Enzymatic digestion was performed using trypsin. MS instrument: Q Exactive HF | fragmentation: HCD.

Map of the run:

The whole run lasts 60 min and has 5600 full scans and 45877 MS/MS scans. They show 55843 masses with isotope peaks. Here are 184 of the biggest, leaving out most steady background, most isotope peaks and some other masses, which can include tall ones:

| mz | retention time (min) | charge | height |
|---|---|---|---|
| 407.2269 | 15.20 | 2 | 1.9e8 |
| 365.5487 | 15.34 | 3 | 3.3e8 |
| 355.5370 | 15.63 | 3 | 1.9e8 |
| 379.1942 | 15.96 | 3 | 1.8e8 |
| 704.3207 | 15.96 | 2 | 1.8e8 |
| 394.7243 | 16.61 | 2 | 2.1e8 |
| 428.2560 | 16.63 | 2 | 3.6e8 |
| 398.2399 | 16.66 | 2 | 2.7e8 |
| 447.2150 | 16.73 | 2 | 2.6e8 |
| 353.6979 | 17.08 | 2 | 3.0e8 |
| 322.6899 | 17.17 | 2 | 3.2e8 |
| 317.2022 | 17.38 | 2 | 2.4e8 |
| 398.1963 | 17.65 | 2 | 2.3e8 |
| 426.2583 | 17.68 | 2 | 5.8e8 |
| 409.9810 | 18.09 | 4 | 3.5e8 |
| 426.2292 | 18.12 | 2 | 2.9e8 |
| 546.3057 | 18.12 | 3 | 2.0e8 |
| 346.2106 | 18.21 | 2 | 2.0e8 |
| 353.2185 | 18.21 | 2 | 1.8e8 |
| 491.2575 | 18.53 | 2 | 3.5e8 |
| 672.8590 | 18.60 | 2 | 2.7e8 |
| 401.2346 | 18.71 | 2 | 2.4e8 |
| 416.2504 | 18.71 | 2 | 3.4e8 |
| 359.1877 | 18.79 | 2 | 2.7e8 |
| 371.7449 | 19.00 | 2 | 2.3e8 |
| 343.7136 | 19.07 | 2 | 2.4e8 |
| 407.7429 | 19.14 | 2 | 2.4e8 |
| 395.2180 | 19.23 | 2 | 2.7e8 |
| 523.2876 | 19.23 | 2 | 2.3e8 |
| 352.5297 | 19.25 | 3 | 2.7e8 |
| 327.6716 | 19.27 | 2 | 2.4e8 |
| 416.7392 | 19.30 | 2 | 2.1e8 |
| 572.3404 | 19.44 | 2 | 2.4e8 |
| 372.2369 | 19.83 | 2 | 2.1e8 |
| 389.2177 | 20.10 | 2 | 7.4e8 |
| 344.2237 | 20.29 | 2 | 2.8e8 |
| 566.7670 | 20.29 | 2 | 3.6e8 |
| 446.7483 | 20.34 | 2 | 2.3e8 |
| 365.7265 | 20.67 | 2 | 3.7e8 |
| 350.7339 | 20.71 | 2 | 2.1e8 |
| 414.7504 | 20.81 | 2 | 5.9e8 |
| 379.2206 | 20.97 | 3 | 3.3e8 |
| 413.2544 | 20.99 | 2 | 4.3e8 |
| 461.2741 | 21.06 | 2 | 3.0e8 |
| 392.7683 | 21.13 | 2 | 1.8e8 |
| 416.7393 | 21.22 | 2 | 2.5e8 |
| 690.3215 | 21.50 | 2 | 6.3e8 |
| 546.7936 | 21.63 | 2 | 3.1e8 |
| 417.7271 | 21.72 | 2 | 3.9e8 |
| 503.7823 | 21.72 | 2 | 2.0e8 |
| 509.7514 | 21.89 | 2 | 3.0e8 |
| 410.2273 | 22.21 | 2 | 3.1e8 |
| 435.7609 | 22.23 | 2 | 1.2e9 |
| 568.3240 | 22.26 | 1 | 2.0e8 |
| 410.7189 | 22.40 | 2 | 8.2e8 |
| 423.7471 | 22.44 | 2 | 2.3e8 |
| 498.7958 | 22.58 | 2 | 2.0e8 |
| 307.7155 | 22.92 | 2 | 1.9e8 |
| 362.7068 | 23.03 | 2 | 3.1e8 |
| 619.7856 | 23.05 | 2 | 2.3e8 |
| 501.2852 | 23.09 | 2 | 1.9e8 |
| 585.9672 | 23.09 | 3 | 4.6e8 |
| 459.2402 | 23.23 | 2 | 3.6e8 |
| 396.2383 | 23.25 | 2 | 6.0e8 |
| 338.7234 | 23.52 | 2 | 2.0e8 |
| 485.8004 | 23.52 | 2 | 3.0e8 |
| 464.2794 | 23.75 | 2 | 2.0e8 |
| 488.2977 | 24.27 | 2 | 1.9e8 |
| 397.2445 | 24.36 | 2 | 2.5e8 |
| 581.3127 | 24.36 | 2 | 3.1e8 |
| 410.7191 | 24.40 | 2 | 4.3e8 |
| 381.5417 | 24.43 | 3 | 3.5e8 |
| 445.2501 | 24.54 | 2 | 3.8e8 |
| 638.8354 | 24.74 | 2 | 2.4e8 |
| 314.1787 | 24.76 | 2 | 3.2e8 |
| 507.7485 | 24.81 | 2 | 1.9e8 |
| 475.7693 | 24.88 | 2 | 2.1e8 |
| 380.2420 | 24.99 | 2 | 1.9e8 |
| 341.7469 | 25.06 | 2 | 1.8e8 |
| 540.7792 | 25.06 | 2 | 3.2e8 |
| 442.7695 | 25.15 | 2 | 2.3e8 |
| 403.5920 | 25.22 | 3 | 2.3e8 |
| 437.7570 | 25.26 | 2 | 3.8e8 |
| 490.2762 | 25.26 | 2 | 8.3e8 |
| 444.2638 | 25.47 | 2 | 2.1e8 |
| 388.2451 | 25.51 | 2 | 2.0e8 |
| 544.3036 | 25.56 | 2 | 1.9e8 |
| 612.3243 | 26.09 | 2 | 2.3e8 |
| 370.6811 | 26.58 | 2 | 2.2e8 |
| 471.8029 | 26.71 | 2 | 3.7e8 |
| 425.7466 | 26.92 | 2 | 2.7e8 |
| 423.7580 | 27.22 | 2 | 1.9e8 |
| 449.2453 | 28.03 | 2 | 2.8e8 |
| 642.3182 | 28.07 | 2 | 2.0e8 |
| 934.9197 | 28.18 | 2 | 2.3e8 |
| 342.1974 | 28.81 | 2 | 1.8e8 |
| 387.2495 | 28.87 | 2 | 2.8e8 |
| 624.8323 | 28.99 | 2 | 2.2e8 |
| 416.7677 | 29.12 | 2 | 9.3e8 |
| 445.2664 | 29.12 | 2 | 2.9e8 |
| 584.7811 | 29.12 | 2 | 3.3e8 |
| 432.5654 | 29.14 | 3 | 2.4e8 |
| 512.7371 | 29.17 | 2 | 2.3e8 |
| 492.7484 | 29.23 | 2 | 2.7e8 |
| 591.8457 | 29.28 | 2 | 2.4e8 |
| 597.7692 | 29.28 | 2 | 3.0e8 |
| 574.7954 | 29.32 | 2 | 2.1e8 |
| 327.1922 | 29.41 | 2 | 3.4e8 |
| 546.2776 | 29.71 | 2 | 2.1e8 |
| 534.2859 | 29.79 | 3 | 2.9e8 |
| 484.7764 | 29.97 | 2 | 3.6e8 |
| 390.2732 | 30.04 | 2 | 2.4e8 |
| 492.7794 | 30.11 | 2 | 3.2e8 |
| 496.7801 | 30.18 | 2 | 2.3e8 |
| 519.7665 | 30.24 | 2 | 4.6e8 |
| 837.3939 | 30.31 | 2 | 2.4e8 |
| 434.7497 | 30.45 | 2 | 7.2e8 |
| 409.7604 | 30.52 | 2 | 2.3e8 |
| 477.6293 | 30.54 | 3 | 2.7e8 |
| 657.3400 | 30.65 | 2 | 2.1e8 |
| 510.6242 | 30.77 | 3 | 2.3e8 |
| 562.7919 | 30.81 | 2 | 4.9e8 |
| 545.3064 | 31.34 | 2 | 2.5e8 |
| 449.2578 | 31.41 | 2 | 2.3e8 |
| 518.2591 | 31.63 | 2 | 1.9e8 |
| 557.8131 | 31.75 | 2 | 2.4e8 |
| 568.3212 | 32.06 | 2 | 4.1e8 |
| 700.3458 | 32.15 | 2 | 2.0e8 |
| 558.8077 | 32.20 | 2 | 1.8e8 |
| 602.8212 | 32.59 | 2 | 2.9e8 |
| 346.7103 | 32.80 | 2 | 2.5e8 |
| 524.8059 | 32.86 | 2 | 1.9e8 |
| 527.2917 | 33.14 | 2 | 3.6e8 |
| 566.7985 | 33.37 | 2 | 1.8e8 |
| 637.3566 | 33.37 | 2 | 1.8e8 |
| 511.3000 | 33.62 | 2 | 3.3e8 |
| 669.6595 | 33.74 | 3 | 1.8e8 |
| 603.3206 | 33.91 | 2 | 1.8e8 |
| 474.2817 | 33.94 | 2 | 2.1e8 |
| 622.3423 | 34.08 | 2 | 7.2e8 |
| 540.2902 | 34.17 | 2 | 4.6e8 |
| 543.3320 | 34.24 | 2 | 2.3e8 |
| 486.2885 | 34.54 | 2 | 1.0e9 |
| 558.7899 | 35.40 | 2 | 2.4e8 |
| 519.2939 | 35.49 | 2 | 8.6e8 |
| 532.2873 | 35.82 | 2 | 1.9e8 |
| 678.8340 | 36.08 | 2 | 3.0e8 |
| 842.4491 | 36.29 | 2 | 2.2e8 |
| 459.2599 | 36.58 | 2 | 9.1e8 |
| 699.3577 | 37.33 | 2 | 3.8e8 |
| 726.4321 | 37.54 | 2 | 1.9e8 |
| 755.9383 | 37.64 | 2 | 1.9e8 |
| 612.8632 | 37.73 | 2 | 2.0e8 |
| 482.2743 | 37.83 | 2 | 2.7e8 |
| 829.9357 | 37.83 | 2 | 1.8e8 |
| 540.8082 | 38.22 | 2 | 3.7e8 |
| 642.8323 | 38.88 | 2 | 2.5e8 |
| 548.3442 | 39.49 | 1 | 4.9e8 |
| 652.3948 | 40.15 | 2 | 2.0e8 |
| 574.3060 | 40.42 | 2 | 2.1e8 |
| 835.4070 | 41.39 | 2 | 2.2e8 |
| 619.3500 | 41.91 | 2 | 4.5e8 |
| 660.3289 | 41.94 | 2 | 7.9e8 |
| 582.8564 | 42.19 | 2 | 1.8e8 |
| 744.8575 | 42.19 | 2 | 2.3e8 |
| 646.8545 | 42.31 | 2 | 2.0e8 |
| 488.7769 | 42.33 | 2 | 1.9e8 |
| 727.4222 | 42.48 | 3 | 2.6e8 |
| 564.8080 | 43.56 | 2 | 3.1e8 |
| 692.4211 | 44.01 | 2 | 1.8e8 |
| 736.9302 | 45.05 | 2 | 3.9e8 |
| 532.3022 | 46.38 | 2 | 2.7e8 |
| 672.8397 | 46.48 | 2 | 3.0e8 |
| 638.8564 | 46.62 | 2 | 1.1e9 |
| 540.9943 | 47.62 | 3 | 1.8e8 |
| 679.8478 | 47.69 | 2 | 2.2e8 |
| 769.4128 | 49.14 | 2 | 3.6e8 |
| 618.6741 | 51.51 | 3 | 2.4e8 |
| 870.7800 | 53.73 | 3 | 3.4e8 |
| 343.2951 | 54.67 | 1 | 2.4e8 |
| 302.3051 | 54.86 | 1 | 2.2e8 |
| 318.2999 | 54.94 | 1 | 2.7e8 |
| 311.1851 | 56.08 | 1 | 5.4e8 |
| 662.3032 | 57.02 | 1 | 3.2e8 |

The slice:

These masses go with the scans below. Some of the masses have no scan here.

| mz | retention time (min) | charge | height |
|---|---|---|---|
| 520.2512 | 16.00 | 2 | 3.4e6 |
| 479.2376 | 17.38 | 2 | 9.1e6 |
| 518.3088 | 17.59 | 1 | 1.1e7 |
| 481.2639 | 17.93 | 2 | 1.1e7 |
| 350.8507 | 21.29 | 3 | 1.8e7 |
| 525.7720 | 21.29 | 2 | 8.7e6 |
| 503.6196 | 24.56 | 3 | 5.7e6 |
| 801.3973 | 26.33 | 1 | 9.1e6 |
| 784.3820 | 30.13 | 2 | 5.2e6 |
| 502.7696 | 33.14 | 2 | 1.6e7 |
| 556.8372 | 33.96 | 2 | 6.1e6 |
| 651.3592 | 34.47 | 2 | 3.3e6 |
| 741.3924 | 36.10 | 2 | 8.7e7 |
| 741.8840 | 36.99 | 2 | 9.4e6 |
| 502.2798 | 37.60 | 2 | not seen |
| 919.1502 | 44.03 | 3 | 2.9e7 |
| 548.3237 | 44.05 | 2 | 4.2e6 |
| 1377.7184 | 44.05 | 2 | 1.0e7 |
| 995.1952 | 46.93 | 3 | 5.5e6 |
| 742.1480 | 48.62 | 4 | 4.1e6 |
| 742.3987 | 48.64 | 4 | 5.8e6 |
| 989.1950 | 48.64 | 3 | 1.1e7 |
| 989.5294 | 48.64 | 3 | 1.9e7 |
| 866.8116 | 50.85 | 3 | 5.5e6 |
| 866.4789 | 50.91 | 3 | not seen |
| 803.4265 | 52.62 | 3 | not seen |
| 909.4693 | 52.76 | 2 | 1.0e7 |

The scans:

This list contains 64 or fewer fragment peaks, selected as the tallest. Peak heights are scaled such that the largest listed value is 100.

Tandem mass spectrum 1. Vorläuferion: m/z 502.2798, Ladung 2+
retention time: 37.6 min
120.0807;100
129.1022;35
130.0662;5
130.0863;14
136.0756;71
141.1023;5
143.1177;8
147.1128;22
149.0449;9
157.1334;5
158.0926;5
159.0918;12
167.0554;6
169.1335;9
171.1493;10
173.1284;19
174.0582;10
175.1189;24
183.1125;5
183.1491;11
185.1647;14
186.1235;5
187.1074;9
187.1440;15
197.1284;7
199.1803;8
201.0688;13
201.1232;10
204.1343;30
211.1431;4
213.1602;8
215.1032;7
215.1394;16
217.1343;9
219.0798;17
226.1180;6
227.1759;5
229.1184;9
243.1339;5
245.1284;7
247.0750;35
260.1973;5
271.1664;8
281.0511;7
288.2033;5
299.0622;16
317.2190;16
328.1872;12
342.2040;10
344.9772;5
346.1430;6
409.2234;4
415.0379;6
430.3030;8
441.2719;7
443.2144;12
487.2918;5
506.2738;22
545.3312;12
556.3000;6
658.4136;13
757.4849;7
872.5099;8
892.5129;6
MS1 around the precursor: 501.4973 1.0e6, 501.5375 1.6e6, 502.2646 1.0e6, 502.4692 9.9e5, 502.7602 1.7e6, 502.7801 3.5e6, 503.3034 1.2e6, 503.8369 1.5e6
Proposed peptides:
#1 MDVIDLIGK - 99%
Assignments:
129.1022,y1-H2O
130.0863,y1-NH3
147.1128,y1
186.1235,y2-H2O
187.1074,y2-NH3
204.1343,y2
219.0798,a2
247.0750,b2
317.2190,y3
328.1872,int. DVI
342.2040,int. IDL
346.1430,b3
430.3030,y4
441.2719,int. VIDL
443.2144,int. DVID
545.3312,y5
658.4136,y6
757.4849,y7
872.5099,y8

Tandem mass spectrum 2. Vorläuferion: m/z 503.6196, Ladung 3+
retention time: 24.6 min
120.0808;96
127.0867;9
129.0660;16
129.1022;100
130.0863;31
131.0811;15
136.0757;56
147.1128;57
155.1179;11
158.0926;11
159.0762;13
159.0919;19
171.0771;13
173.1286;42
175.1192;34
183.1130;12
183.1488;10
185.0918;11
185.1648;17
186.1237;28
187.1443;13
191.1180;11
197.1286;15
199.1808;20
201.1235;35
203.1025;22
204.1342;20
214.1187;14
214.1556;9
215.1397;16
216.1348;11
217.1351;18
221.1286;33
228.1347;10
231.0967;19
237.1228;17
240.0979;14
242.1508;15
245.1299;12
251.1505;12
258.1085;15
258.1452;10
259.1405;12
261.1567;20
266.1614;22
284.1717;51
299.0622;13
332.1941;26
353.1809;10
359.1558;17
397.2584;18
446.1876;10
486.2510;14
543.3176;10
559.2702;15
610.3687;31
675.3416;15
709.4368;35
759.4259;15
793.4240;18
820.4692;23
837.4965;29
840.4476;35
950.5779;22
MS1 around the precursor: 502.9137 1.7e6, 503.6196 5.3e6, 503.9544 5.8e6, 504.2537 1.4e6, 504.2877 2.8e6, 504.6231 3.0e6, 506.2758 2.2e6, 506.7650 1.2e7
Proposed peptides:
#1 LSTEQIQVNVIHK - 99%
Assignments:
129.1022,y1-H2O
130.0863,y1-NH3
147.1128,y1
173.1286,a2
183.1130,b2-H2O
201.1235,b2
266.1614,y2-H2O
284.1717,y2
359.1558,int. TEQ
397.2584,y3
446.1876,int. STEQ
559.2702,b5
610.3687,y5
709.4368,y6
820.4692,y7-NH3
837.4965,y7
950.5779,y8

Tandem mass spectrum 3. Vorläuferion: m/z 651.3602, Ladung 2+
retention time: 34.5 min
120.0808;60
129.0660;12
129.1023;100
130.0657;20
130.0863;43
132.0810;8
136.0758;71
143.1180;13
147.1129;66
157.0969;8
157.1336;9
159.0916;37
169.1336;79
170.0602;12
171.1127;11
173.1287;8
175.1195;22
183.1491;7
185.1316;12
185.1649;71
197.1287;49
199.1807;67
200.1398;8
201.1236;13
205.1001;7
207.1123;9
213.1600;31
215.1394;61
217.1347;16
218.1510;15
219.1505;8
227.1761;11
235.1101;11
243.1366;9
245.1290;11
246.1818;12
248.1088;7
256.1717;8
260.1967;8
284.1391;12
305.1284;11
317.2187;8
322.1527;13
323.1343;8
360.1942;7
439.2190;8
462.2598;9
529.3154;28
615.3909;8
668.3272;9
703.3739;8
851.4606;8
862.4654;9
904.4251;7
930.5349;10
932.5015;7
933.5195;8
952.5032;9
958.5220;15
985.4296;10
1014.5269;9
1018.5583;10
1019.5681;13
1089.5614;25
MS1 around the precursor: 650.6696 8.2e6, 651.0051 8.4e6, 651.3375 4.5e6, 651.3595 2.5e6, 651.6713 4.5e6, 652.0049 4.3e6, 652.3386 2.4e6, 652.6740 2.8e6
Proposed peptides:
#1 IVMDEVNQILK - 99%
Assignments:
129.1023,y1-H2O
130.0863,y1-NH3
147.1129,y1
185.1649,a2
213.1600,b2
260.1967,y2
958.5220,y8
1089.5614,y9

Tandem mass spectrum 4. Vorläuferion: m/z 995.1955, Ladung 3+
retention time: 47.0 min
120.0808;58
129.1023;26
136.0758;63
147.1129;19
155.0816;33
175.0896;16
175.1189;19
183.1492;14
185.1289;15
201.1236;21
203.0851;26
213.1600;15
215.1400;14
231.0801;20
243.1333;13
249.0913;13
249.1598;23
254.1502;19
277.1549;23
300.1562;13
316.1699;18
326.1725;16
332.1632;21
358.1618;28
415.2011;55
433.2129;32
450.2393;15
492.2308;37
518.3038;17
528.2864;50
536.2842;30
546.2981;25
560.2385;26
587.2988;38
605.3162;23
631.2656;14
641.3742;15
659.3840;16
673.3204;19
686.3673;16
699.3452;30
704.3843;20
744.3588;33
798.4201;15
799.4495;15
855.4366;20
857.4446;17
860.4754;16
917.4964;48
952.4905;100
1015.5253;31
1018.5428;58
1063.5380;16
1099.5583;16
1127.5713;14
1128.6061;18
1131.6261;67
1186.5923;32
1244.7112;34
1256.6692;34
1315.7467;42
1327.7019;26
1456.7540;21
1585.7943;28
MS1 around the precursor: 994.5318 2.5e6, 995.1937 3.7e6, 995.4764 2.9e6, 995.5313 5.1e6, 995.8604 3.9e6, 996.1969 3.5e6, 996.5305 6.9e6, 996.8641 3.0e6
Proposed peptides:
#1 ALM(ox)TIIVVGGGPTGIEEAGAISELVHTAMK with an M+2 precursor - 99%
Assignments:
129.1023,y1-H2O
147.1129,y1
185.1289,b2
300.1562,int. GIE
332.1632,b3
415.2011,b4-H2O
433.2129,b4
450.2393,y4
518.3038,a5
528.2864,b5-H2O
546.2981,b5
587.2988,y5
641.3742,b6-H2O
659.3840,b6
686.3673,y6
799.4495,y7
1015.5253,y9
1128.6061,y10
1256.6692,y12
1327.7019,y13
1456.7540,y14
1585.7943,y15

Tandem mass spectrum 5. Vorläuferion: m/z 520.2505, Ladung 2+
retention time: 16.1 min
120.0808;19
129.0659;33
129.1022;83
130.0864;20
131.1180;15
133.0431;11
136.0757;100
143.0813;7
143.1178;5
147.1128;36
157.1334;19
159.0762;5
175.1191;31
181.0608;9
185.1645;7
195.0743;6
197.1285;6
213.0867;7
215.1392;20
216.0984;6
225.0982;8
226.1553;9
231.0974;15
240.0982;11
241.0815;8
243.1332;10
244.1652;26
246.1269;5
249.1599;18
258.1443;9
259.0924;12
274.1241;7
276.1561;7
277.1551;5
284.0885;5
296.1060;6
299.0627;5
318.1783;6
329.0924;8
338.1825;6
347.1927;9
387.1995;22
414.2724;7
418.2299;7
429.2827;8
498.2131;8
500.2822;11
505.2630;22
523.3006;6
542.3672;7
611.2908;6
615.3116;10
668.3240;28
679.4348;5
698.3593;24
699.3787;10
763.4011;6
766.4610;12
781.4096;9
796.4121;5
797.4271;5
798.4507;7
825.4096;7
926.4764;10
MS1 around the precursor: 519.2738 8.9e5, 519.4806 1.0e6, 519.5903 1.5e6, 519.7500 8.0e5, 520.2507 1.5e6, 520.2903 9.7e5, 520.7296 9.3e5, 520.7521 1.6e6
Proposed peptides:
#1 EEIYSAAEK - 99%
Assignments:
129.1022,y1-H2O
130.0864,y1-NH3
136.0757,immonium Y
147.1128,y1
231.0974,a2
241.0815,b2-H2O
258.1443,y2-H2O
259.0924,b2
276.1561,y2
347.1927,y3
418.2299,y4
505.2630,y5
668.3240,y6
763.4011,y7-H2O
781.4096,y7

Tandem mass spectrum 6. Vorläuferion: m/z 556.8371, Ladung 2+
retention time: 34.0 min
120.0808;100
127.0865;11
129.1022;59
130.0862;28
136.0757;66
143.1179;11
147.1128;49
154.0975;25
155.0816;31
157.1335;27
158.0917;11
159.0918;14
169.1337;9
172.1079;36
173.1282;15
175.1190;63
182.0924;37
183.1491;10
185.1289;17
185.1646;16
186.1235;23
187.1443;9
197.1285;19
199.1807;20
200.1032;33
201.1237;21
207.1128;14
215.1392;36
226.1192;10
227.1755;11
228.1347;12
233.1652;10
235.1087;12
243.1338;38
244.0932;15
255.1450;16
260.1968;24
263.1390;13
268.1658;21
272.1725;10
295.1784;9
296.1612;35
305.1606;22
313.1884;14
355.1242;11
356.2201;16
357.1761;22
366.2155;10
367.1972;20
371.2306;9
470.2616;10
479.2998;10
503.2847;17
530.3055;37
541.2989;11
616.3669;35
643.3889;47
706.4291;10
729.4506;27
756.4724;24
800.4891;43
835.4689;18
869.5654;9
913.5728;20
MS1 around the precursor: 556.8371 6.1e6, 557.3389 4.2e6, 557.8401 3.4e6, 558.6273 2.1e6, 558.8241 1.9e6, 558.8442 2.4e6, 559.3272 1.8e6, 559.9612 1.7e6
Proposed peptides:
#1 QAIALLNEIK - 99%
Assignments:
129.1022,y1-H2O
130.0862,y1-NH3
147.1128,y1
172.1079,a2
182.0924,b2-H2O
200.1032,b2
260.1968,y2
295.1784,b3-H2O
296.1612,b3-NH3
313.1884,b3
356.2201,y6-H2O++
357.1761,int. LNE
366.2155,b4-H2O
367.1972,b4-NH3
371.2306,y3-H2O
470.2616,int. LLNE
479.2998,b5-H2O
503.2847,y4
616.3669,y5
706.4291,b7-H2O
729.4506,y6
800.4891,y7
835.4689,b8-H2O
913.5728,y8

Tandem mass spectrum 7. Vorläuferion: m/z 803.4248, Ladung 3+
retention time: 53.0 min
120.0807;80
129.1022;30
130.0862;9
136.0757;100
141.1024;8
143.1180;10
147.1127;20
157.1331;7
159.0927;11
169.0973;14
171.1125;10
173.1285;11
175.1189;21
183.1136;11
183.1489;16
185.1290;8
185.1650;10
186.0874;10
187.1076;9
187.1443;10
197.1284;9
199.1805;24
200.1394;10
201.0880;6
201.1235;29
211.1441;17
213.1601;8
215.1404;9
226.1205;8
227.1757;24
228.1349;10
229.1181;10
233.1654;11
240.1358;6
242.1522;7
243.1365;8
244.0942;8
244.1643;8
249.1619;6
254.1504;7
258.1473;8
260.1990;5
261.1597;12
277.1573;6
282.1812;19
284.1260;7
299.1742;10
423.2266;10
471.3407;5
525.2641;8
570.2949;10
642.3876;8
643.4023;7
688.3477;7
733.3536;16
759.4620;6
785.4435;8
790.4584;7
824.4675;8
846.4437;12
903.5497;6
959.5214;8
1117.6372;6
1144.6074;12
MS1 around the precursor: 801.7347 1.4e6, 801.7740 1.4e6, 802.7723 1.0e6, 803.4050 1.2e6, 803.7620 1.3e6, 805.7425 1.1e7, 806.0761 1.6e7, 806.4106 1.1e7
Proposed peptides:
#1 ISVPALNEYYLGQLIYFFEK with an M+1 precursor - 90%
Assignments:
120.0807,immonium F
129.1022,y1-H2O
130.0862,y1-NH3
136.0757,immonium Y
141.1024,int. PA-CO
143.1180,int. LG-CO
147.1127,y1
157.1331,int. AL-CO
169.0973,int. PA
171.1125,int. LG
173.1285,a2
183.1136,b2-H2O
185.1290,int. AL
186.0874,int. GQ
187.1076,int. SV
197.1284,int. VP
199.1805,int. LI-CO
200.1394,int. LN-CO
201.1235,b2
227.1757,int. LI
228.1349,int. LN
242.1522,int. QL
244.0942,int. NE
249.1619,int. YL-CO
258.1473,y2-H2O
277.1573,int. YL
282.1812,b3-H2O
299.1742,int. ALN
423.2266,y3
570.2949,y4
733.3536,y5
824.4675,b8
846.4437,y6
959.5214,y7
1144.6074,y9

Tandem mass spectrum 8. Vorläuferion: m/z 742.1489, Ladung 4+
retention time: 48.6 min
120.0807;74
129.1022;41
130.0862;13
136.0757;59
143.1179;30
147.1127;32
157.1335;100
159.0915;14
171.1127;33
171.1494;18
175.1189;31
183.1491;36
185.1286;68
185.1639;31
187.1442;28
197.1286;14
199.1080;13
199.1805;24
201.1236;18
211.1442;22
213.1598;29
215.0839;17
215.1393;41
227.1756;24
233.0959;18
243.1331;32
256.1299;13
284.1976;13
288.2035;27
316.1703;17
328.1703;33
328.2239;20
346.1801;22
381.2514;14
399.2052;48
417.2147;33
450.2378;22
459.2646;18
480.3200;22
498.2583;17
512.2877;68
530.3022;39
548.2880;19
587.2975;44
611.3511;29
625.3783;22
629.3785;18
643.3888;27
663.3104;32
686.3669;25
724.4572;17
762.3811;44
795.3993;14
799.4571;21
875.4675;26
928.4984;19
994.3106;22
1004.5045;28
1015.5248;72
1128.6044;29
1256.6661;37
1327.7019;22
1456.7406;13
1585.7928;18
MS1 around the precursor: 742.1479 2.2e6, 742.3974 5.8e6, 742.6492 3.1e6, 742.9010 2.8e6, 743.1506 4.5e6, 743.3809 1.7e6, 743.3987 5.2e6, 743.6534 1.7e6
Proposed peptides:
#1 ALMTIIVVGGGPTGIEEAGAISELVHTAMK - 99%
Assignments:
129.1022,y1-H2O
130.0862,y1-NH3
143.1179,int. GI-CO
147.1127,y1
157.1335,a2
171.1127,int. GI
185.1286,b2
185.1639,int. IV-CO
187.1442,int. TI-CO
197.1286,int. TI-H2O
199.1080,int. PT
199.1805,int. II-CO
201.1236,int. IS
213.1598,int. IV
215.0839,int. MT-H2O
215.1393,int. TI
227.1756,int. II
233.0959,int. MT
243.1331,int. IE
256.1299,int. GPT
316.1703,b3
328.1703,int. LMT-H2O
328.2239,int. TII
346.1801,int. LMT
399.2052,b4-H2O
417.2147,b4
450.2378,y4
459.2646,int. LMTI
498.2583,int. PTGIE
512.2877,b5-H2O
530.3022,b5
587.2975,y5
625.3783,b6-H2O
643.3888,b6
686.3669,y6
799.4571,y7
928.4984,y8
1015.5248,y9
1128.6044,y10
1256.6661,y12
1327.7019,y13
1456.7406,y14
1585.7928,y15

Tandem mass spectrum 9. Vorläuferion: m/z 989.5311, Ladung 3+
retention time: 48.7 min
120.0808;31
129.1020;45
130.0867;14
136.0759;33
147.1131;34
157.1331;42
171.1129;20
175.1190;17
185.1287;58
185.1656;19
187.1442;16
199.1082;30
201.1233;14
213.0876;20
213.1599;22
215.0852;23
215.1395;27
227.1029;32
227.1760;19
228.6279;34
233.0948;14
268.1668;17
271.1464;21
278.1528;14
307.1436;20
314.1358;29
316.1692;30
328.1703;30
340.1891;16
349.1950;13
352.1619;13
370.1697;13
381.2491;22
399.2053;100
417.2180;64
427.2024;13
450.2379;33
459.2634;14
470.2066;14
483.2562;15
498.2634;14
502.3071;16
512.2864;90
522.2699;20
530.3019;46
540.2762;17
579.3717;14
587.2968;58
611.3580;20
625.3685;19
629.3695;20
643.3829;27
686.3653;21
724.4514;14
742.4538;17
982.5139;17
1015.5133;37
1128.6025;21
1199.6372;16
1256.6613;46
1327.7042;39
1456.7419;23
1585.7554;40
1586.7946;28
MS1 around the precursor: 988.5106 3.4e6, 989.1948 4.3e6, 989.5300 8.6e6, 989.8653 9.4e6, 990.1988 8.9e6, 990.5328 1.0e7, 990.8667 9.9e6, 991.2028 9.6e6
Proposed peptides:
#1 ALMTIIVVGGGPTGIEEAGAISELVHTAMK with an M+1 precursor - 99%
Assignments:
129.1020,y1-H2O
130.0867,y1-NH3
147.1131,y1
157.1331,a2
171.1129,int. GI
185.1287,b2
185.1656,int. IV-CO
187.1442,int. TI-CO
199.1082,int. PT
201.1233,int. IS
213.1599,int. IV
215.0852,int. MT-H2O
215.1395,int. TI
227.1760,int. II
233.0948,int. MT
278.1528,y2
316.1692,b3
349.1950,y3
399.2053,b4-H2O
417.2180,b4
450.2379,y4
459.2634,int. LMTI
502.3071,a5
512.2864,b5-H2O
530.3019,b5
587.2968,y5
625.3685,b6-H2O
643.3829,b6
686.3653,y6
724.4514,b7-H2O
742.4538,b7
1015.5133,y9
1128.6025,y10
1199.6372,y11
1256.6613,y12
1327.7042,y13
1456.7419,y14

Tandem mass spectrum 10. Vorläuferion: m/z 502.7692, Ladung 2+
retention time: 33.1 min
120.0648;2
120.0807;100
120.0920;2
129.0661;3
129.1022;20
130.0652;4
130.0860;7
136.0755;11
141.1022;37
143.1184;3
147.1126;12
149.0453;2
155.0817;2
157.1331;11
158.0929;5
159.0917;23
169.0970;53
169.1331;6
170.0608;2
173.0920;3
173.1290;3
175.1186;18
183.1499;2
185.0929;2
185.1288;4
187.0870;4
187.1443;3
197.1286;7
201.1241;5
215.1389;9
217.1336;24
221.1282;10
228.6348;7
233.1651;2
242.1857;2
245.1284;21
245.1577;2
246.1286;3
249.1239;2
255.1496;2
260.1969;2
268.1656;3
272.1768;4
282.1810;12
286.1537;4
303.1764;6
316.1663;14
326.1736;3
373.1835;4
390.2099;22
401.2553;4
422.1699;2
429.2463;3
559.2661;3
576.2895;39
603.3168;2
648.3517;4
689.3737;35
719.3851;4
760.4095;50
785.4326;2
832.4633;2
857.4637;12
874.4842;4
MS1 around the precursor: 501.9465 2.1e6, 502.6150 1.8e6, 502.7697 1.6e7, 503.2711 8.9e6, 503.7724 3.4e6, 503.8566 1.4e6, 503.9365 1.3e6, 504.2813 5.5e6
Proposed peptides:
#1 FPALWSGAR - 99%
Assignments:
120.0807,immonium F
129.0661,int. GA
141.1022,int. PA-CO
157.1331,int. AL-CO
158.0929,y1-NH3
159.0917,immonium W
169.0970,int. PA
175.1186,y1
185.1288,int. AL
217.1336,a2
245.1284,b2
282.1810,int. PAL
286.1537,y3-NH3
303.1764,y3
316.1663,b3
373.1835,y4-NH3
390.2099,y4
401.2553,a4
429.2463,b4
559.2661,y5-NH3
576.2895,y5
689.3737,y6
760.4095,y7
857.4637,y8

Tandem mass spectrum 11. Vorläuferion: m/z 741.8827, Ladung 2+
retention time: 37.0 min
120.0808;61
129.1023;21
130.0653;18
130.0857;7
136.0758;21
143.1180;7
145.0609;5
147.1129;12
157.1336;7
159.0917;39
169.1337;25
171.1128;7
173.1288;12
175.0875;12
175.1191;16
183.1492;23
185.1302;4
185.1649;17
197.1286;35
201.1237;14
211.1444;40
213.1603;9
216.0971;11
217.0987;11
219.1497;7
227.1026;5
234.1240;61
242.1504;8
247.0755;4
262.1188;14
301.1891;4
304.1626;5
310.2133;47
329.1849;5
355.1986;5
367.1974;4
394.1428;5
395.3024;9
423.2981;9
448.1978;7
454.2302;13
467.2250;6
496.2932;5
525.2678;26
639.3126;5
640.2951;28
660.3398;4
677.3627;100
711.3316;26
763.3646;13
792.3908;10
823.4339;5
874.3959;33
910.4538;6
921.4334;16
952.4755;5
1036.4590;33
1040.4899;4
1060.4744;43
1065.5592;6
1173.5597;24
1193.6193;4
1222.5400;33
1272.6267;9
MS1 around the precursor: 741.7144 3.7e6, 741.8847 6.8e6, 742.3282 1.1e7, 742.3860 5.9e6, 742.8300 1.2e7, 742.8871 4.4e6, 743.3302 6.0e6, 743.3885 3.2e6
Proposed peptides:
#1 LPVIWYAN(deam)ASGYK - 98%
Assignments:
129.1023,y1-H2O
130.0857,y1-NH3
136.0758,immonium Y
147.1129,y1
159.0917,immonium W
183.1492,a2
211.1444,b2
216.0971,int. ASG
310.2133,b3
367.1974,y3
395.3024,a4
423.2981,b4
454.2302,y4
496.2932,int. PVIW
525.2678,y5
640.2951,y6
711.3316,y7
874.3959,y8
1060.4744,y9
1173.5597,y10
1272.6267,y11

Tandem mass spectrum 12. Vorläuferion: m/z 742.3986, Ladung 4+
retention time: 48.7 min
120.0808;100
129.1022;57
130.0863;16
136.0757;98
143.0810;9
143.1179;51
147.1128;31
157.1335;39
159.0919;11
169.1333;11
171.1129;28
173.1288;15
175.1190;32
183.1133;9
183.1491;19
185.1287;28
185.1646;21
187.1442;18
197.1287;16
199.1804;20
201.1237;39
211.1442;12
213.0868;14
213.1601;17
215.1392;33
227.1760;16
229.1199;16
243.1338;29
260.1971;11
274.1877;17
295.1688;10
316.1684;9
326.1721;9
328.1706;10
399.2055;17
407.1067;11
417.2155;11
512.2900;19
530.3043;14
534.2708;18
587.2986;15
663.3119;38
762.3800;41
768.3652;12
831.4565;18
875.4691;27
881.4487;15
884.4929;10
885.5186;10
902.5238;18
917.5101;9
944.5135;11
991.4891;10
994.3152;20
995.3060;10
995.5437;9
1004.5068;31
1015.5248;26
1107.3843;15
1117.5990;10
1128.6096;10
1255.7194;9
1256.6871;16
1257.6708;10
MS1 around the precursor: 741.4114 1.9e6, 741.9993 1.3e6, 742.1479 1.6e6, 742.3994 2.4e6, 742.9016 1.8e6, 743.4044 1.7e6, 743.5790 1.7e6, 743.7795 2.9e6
Proposed peptides:
#1 ALMTIIVVGGGPTGIEEAGAISELVHTAMK with an M+1 precursor - 90%
Assignments:
129.1022,y1-H2O
130.0863,y1-NH3
147.1128,y1
157.1335,a2
185.1287,b2
316.1684,b3
399.2055,b4-H2O
417.2155,b4
512.2900,b5-H2O
530.3043,b5
587.2986,y5
1015.5248,y9
1128.6096,y10

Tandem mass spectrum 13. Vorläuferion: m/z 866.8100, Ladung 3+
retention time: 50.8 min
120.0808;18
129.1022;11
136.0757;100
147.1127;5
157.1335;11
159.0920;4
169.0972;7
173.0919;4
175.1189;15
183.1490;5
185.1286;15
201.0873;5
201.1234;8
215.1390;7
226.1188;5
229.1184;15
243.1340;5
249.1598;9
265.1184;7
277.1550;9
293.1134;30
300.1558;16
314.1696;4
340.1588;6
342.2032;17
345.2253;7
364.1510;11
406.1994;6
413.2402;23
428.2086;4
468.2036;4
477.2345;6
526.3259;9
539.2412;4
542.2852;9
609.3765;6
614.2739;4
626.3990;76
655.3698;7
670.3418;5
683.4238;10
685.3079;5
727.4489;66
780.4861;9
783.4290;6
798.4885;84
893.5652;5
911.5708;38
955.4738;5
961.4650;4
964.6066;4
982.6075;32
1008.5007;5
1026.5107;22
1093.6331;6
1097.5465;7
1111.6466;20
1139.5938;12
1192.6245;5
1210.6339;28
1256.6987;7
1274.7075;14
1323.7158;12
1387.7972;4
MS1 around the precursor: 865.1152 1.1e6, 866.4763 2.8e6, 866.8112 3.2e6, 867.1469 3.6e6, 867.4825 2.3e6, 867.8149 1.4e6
Proposed peptides:
#1 IDLALEQGDALALYEALATPALGLR with an M+1 precursor - 99%
Assignments:
136.0757,immonium Y
157.1335,int. LA-CO
169.0972,int. PA
173.0919,int. AT
175.1189,y1
185.1286,int. LA
201.0873,int. EA
201.1234,a2
215.1390,int. LE-CO
229.1184,b2
243.1340,int. LE
249.1598,int. LY-CO
265.1184,int. YE-CO
277.1550,int. LY
293.1134,int. YE
300.1558,int. DLA
314.1696,int. ALE
342.2032,b3
345.2253,y3
364.1510,int. YEA
406.1994,int. LYE
413.2402,b4
477.2345,int. ALYE
526.3259,b5
609.3765,y6-NH3
626.3990,y6
655.3698,b6
727.4489,y7
783.4290,b7
798.4885,y8
893.5652,y9-H2O
911.5708,y9
955.4738,b9
964.6066,y10-H2O
982.6075,y10
1008.5007,b10-H2O
1026.5107,b10
1093.6331,y11-H2O
1111.6466,y11
1139.5938,b11
1192.6245,b12-H2O
1210.6339,b12
1256.6987,y12-H2O
1274.7075,y12
1323.7158,b13
1387.7972,y13

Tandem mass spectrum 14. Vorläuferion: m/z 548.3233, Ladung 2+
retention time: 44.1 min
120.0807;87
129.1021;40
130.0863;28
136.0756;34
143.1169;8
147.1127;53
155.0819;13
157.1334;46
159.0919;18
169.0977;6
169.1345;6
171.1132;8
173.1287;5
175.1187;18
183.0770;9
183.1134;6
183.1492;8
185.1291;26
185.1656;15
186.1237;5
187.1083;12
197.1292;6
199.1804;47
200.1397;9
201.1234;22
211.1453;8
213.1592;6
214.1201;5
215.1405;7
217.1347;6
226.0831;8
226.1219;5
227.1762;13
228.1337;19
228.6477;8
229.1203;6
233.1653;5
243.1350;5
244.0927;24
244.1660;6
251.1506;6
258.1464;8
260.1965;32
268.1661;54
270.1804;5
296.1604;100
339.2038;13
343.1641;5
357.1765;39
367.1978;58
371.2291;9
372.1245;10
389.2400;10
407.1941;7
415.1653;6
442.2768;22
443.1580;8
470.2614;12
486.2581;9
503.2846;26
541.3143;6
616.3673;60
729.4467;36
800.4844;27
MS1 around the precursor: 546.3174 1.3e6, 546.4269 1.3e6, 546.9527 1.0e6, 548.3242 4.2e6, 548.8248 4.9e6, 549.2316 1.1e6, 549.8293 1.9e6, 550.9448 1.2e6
Compared with scan 6, this peptide measures about 17.03 Da lighter. Recurring here: scan 6's y1, y2, y4, y5, y6 and y7. Moved by the same mass: that scan's b2 to 183.0770, b3 to 296.1604.
Proposed peptides:
#1 (pyro)-QAIALLNEIK - 99%
Assignments:
129.1021,y1-H2O
130.0863,y1-NH3
147.1127,y1
155.0819,a2
157.1334,int. AI-CO
183.0770,b2
185.1291,int. AI
199.1804,int. LL-CO
200.1397,int. LN-CO
215.1405,int. EI-CO
226.0831,int. NE-H2O
227.1762,int. LL
228.1337,int. LN
243.1350,int. EI
244.0927,int. NE
260.1965,y2
268.1661,a3
296.1604,b3
339.2038,a4
357.1765,int. LNE
367.1978,b4
371.2291,y3-H2O
389.2400,y3
470.2614,int. LLNE
486.2581,y4-NH3
503.2846,y4
616.3673,y5
729.4467,y6
800.4844,y7

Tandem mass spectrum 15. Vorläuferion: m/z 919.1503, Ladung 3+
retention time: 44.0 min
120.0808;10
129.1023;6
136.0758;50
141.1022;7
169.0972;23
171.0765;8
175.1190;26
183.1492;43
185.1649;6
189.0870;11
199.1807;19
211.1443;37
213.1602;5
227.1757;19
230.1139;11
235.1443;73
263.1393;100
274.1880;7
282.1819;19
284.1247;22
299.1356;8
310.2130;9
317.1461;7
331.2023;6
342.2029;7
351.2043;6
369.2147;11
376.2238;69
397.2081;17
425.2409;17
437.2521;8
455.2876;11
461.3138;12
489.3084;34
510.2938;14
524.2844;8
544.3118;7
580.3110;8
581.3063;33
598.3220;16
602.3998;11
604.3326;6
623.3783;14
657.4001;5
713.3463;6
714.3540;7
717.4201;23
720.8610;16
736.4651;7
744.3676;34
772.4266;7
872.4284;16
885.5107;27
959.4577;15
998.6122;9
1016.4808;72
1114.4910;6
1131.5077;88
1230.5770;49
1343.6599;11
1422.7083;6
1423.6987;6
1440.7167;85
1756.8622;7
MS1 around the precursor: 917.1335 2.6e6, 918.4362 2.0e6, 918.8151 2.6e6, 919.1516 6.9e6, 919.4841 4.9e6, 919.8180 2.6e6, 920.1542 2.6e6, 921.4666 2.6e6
Proposed peptides:
#1 YVIILDPAISTQPLVDGSQYGSYVR with an M+1 precursor - 99%
Assignments:
136.0758,immonium Y
141.1022,int. PA-CO
169.0972,int. PA
171.0765,int. ST-H2O
175.1190,y1
183.1492,int. PL-CO
185.1649,int. VI-CO
189.0870,int. ST
199.1807,int. II-CO
211.1443,int. PL
213.1602,int. VI
227.1757,int. II
230.1139,int. TQ
235.1443,a2
263.1393,b2
274.1880,y2
282.1819,int. PAI
284.1247,int. DPA
299.1356,int. STQ-H2O
310.2130,int. PLV
317.1461,int. STQ
342.2029,int. ILD
369.2147,int. PAIS
376.2238,b3
397.2081,int. LDPA
425.2409,int. PLVD
437.2521,y3
455.2876,int. IILD
461.3138,a4
489.3084,b4
524.2844,y4
581.3063,y5
598.3220,int. PAISTQ
717.4201,b6
720.8610,y13++
744.3676,y6
872.4284,y7
885.5107,b8
959.4577,y8
1016.4808,y9
1114.4910,y10-NH3
1131.5077,y10
1230.5770,y11
1343.6599,y12
1422.7083,y13-H2O
1423.6987,y13-NH3
1440.7167,y13
1756.8622,y16

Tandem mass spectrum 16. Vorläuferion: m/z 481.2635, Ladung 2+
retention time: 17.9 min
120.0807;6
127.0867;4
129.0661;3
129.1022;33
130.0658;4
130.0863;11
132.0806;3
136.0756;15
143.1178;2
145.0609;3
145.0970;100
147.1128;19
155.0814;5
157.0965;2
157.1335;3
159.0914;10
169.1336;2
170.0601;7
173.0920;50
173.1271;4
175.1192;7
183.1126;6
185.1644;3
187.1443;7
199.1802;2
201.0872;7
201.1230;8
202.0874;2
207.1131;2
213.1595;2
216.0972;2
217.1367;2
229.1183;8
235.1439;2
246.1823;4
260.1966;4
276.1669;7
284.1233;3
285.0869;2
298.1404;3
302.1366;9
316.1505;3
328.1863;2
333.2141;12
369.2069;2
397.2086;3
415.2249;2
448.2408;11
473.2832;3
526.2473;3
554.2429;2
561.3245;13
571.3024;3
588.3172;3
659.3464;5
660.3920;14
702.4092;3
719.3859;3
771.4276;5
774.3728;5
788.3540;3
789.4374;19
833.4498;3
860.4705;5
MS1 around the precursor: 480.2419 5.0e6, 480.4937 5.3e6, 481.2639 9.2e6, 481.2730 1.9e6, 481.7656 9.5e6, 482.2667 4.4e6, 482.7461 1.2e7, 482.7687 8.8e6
Proposed peptides:
#1 TAEVIDSVK - 99%
Assignments:
129.1022,y1-H2O
130.0863,y1-NH3
145.0970,a2
147.1128,y1
155.0814,b2-H2O
173.0920,b2
185.1644,int. VI-CO
201.0872,int. AE
201.1230,int. EV-CO
213.1595,int. VI
229.1183,int. EV
246.1823,y2
284.1233,b3-H2O
298.1404,int. IDS-H2O
302.1366,b3
316.1505,int. IDS
328.1863,int. VID
333.2141,y3
448.2408,y4
561.3245,y5
660.3920,y6
771.4276,y7-H2O
789.4374,y7
860.4705,y8

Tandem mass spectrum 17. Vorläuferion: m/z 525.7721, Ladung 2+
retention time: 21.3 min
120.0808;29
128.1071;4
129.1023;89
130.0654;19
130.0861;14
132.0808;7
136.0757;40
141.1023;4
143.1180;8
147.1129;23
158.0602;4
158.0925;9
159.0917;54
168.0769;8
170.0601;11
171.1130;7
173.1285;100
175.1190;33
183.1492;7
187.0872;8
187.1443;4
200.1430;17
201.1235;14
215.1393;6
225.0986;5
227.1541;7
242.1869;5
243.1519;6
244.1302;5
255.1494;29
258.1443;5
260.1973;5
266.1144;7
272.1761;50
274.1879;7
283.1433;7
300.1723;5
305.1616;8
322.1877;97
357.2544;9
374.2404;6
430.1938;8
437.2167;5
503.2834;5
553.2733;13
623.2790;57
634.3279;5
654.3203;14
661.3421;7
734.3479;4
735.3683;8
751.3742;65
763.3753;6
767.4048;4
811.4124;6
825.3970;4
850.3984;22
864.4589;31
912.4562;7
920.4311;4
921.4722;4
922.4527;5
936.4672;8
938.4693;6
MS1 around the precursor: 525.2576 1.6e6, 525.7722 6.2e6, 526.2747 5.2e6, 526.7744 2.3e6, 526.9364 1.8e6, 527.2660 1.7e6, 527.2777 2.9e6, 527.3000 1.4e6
Proposed peptides:
#1 WLKGEDFR - 99%
Assignments:
120.0808,immonium F
158.0925,y1-NH3
159.0917,immonium W
175.1190,y1
242.1869,int. LK
272.1761,a2
300.1723,b2
305.1616,y2-NH3
322.1877,y2
430.1938,int. KGED
437.2167,y3
623.2790,y5
734.3479,y6-NH3
751.3742,y6
864.4589,y7

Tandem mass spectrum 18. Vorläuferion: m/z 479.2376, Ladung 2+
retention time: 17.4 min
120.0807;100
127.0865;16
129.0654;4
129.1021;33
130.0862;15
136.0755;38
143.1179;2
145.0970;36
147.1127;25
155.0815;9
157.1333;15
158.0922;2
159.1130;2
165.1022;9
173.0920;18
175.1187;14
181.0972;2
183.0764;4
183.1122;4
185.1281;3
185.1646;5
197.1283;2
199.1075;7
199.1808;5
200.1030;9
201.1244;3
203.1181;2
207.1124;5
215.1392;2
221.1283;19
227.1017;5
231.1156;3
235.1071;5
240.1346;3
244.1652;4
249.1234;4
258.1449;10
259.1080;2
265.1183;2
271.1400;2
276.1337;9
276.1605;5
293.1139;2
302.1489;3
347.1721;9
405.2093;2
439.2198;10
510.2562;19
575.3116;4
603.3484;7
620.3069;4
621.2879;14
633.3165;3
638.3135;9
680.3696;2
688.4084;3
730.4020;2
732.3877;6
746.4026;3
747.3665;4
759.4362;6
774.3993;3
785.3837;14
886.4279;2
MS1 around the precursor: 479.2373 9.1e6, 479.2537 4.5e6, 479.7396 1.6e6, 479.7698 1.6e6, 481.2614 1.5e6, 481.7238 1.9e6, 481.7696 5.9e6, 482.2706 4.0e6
Proposed peptides:
#1 ATFQAYEK - 99%
Assignments:
120.0807,immonium F
129.1021,y1-H2O
130.0862,y1-NH3
136.0755,immonium Y
145.0970,a2
147.1127,y1
155.0815,b2-H2O
173.0920,b2
200.1030,int. QA
207.1124,int. AY-CO
221.1283,int. TF-CO
235.1071,int. AY
249.1234,int. TF
258.1449,y2-H2O
265.1183,int. YE-CO
276.1337,int. FQ
293.1139,int. YE
302.1489,b3-H2O
347.1721,int. FQA
439.2198,y3
510.2562,y4
620.3069,y5-H2O
621.2879,y5-NH3
638.3135,y5
785.3837,y6
886.4279,y7

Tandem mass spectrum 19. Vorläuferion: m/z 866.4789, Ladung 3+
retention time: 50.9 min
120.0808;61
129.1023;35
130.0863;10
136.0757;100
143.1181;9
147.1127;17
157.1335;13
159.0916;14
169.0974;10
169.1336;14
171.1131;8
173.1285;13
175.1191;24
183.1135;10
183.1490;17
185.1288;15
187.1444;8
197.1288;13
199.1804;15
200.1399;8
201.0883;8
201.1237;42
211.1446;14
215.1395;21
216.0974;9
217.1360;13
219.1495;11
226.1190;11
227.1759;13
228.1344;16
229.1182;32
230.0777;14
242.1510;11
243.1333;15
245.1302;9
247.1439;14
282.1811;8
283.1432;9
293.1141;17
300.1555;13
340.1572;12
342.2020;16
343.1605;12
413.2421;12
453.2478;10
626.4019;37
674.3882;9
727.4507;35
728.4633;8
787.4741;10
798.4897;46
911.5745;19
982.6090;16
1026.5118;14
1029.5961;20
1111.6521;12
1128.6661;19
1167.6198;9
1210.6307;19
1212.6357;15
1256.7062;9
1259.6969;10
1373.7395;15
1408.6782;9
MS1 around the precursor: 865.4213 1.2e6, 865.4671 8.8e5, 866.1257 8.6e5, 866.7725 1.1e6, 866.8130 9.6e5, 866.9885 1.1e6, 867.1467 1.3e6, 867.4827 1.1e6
Proposed peptides:
#1 IDLALEQGDALALYEALATPALGLR - 99%
Assignments:
136.0757,immonium Y
175.1191,y1
201.1237,a2
229.1182,b2
242.1510,int. ALG
282.1811,int. PAL
300.1555,int. DLA
342.2020,b3
413.2421,b4
626.4019,y6
727.4507,y7
798.4897,y8
911.5745,y9
982.6090,y10
1026.5118,b10
1111.6521,y11
1210.6307,b12
1256.7062,y12-H2O

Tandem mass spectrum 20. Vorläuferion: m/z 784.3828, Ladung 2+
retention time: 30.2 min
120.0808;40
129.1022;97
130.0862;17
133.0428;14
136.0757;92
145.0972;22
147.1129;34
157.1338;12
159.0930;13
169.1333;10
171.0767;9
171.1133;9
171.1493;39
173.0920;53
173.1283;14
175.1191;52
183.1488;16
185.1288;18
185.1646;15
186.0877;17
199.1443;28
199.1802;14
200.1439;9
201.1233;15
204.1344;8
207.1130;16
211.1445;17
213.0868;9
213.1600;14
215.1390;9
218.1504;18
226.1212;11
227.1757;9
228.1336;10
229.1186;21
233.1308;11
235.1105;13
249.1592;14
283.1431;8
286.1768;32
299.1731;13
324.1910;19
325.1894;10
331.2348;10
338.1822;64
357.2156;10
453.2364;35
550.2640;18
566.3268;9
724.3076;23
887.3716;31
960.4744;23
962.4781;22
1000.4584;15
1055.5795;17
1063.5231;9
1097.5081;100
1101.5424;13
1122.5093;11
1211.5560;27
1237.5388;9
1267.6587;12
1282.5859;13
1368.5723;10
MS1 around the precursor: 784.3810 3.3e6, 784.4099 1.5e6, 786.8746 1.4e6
Proposed peptides:
#1 TALANPLYC(pam)PDYR - 90%
Assignments:
136.0757,immonium Y
145.0972,a2
173.0920,b2
175.1191,y1
286.1768,b3
299.1731,int. LAN
325.1894,int. NPL
338.1822,y2
357.2156,b4
550.2640,y4
724.3076,y5
887.3716,y6
1000.4584,y7
1097.5081,y8
1211.5560,y9
1282.5859,y10

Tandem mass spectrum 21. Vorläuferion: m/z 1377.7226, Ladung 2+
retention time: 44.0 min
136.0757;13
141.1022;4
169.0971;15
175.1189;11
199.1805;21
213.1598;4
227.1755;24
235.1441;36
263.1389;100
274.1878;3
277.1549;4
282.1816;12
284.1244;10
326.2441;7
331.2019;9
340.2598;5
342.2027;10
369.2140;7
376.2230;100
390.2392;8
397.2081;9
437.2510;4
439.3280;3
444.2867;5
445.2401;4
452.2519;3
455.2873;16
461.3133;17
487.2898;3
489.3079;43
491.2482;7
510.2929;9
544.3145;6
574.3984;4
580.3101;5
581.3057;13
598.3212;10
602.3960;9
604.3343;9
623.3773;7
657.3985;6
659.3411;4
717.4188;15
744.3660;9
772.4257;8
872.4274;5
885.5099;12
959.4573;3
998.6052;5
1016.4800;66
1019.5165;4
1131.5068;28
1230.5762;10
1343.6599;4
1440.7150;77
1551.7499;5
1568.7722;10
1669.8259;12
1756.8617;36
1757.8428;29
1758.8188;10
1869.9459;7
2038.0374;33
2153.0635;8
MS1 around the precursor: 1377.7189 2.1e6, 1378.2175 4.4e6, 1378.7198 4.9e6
Proposed peptides:
#1 YVIILDPAISTQPLVDGSQYGSYVR - 99%
Assignments:
136.0757,immonium Y
141.1022,int. PA-CO
169.0971,int. PA
175.1189,y1
199.1805,int. II-CO
213.1598,int. VI
227.1755,int. II
235.1441,a2
263.1389,b2
274.1878,y2
282.1816,int. PAI
284.1244,int. DPA
326.2441,int. VII
340.2598,int. IIL
342.2027,int. ILD
369.2140,int. PAIS
376.2230,b3
397.2081,int. LDPA
437.2510,y3
439.3280,int. VIIL
455.2873,int. IILD
461.3133,a4
489.3079,b4
574.3984,a5
581.3057,y5
598.3212,int. PAISTQ
602.3960,b5
717.4188,b6
744.3660,y6
872.4274,y7
885.5099,b8
959.4573,y8
1016.4800,y9
1019.5165,y19++
1131.5068,y10
1230.5762,y11
1343.6599,y12
1440.7150,y13
1551.7499,y14-NH3
1568.7722,y14
1669.8259,y15
1756.8617,y16
1869.9459,y17
2038.0374,y19
2153.0635,y20

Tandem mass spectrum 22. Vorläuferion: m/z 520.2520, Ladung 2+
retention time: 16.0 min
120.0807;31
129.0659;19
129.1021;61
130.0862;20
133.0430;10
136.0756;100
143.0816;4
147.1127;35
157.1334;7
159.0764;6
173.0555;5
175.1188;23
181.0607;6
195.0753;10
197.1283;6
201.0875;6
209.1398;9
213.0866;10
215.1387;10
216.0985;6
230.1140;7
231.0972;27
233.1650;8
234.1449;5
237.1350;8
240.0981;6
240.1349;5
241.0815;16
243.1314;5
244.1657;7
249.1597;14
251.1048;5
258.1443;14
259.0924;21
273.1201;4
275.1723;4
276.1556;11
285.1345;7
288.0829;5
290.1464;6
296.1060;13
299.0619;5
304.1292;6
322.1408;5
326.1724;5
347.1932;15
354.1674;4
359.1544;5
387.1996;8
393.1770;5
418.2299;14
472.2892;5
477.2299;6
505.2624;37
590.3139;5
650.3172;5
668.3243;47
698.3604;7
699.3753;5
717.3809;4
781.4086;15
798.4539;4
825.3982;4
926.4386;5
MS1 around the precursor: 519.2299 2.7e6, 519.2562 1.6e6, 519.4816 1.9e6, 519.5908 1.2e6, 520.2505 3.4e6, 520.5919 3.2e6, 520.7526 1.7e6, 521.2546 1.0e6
Same precursor as scan 5 and at about the same time. Shared peaks include scan 5's b2, y1, y2, y3, y4, y5, y6 and y7.
Proposed peptides:
#1 EEIYSAAEK - 99%
Assignments:
129.1021,y1-H2O
130.0862,y1-NH3
136.0756,immonium Y
143.0816,int. AA
147.1127,y1
159.0764,int. SA
201.0875,int. AE
230.1140,int. SAA
231.0972,a2
241.0815,b2-H2O
251.1048,int. YS
258.1443,y2-H2O
259.0924,b2
276.1556,y2
304.1292,int. YSA-H2O
322.1408,int. YSA
347.1932,y3
354.1674,b3-H2O
359.1544,int. SAAE
393.1770,int. YSAA
418.2299,y4
505.2624,y5
650.3172,y6-H2O
668.3243,y6
781.4086,y7

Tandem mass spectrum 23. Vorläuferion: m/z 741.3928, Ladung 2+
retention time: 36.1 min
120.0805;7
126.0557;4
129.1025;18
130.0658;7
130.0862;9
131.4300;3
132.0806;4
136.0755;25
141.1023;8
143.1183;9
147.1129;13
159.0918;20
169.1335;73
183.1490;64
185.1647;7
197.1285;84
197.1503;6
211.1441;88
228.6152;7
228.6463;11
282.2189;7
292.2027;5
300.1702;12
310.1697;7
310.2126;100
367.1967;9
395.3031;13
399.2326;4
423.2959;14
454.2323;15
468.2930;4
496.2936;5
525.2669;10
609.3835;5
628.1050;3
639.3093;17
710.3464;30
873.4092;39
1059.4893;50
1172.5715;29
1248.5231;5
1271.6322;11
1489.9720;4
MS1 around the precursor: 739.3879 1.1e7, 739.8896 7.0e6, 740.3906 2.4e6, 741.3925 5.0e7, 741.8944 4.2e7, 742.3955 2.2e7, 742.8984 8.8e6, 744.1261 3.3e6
Compared with scan 11, this peptide measures about 0.98 Da lighter. Recurring here: that scan's b2, b3, b4, y1, y3, y4 and y5. Moved by the same mass: that scan's y6 to 639.3093, y7 to 710.3464, y8 to 873.4092, y9 to 1059.4893, y10 to 1172.5715.
Proposed peptides:
#1 LPVIWYANASGYK - 99%
Assignments:
129.1025,y1-H2O
130.0862,y1-NH3
136.0755,immonium Y
147.1129,y1
159.0918,immonium W
169.1335,int. PV-CO
183.1490,a2
197.1285,int. PV
211.1441,b2
282.2189,a3
292.2027,b3-H2O
300.1702,int. IW
310.2126,b3
367.1967,y3
395.3031,a4
423.2959,b4
454.2323,y4
496.2936,int. PVIW
525.2669,y5
639.3093,y6
710.3464,y7
873.4092,y8
1059.4893,y9
1172.5715,y10
1271.6322,y11

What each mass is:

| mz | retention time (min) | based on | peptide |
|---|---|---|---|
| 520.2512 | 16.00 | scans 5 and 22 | EEIYSAAEK |
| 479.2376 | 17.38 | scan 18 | ATFQAYEK |
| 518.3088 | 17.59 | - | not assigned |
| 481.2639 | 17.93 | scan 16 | TAEVIDSVK |
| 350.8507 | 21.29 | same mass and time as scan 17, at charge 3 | WLKGEDFR |
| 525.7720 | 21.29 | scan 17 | WLKGEDFR |
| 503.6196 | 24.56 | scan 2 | LSTEQIQVNVIHK |
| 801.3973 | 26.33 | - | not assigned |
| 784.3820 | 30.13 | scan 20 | TALANPLYC(pam)PDYR |
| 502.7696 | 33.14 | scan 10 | FPALWSGAR |
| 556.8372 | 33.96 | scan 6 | QAIALLNEIK |
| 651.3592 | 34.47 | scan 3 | IVMDEVNQILK |
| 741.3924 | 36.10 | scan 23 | LPVIWYANASGYK |
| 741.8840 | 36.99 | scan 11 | LPVIWYAN(deam)ASGYK |
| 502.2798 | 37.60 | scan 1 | MDVIDLIGK |
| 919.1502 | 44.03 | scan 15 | YVIILDPAISTQPLVDGSQYGSYVR with an M+1 precursor |
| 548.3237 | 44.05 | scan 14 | (pyro)-QAIALLNEIK |
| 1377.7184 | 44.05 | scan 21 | YVIILDPAISTQPLVDGSQYGSYVR |
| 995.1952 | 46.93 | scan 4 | ALM(ox)TIIVVGGGPTGIEEAGAISELVHTAMK with an M+2 precursor |
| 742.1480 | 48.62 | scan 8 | ALMTIIVVGGGPTGIEEAGAISELVHTAMK |
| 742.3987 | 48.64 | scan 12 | ALMTIIVVGGGPTGIEEAGAISELVHTAMK with an M+1 precursor |
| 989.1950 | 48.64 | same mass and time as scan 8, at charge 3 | ALMTIIVVGGGPTGIEEAGAISELVHTAMK |
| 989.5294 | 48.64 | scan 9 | ALMTIIVVGGGPTGIEEAGAISELVHTAMK with an M+1 precursor |
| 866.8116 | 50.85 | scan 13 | IDLALEQGDALALYEALATPALGLR with an M+1 precursor |
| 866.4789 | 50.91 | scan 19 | IDLALEQGDALALYEALATPALGLR |
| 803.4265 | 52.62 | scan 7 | ISVPALNEYYLGQLIYFFEK with an M+1 precursor |
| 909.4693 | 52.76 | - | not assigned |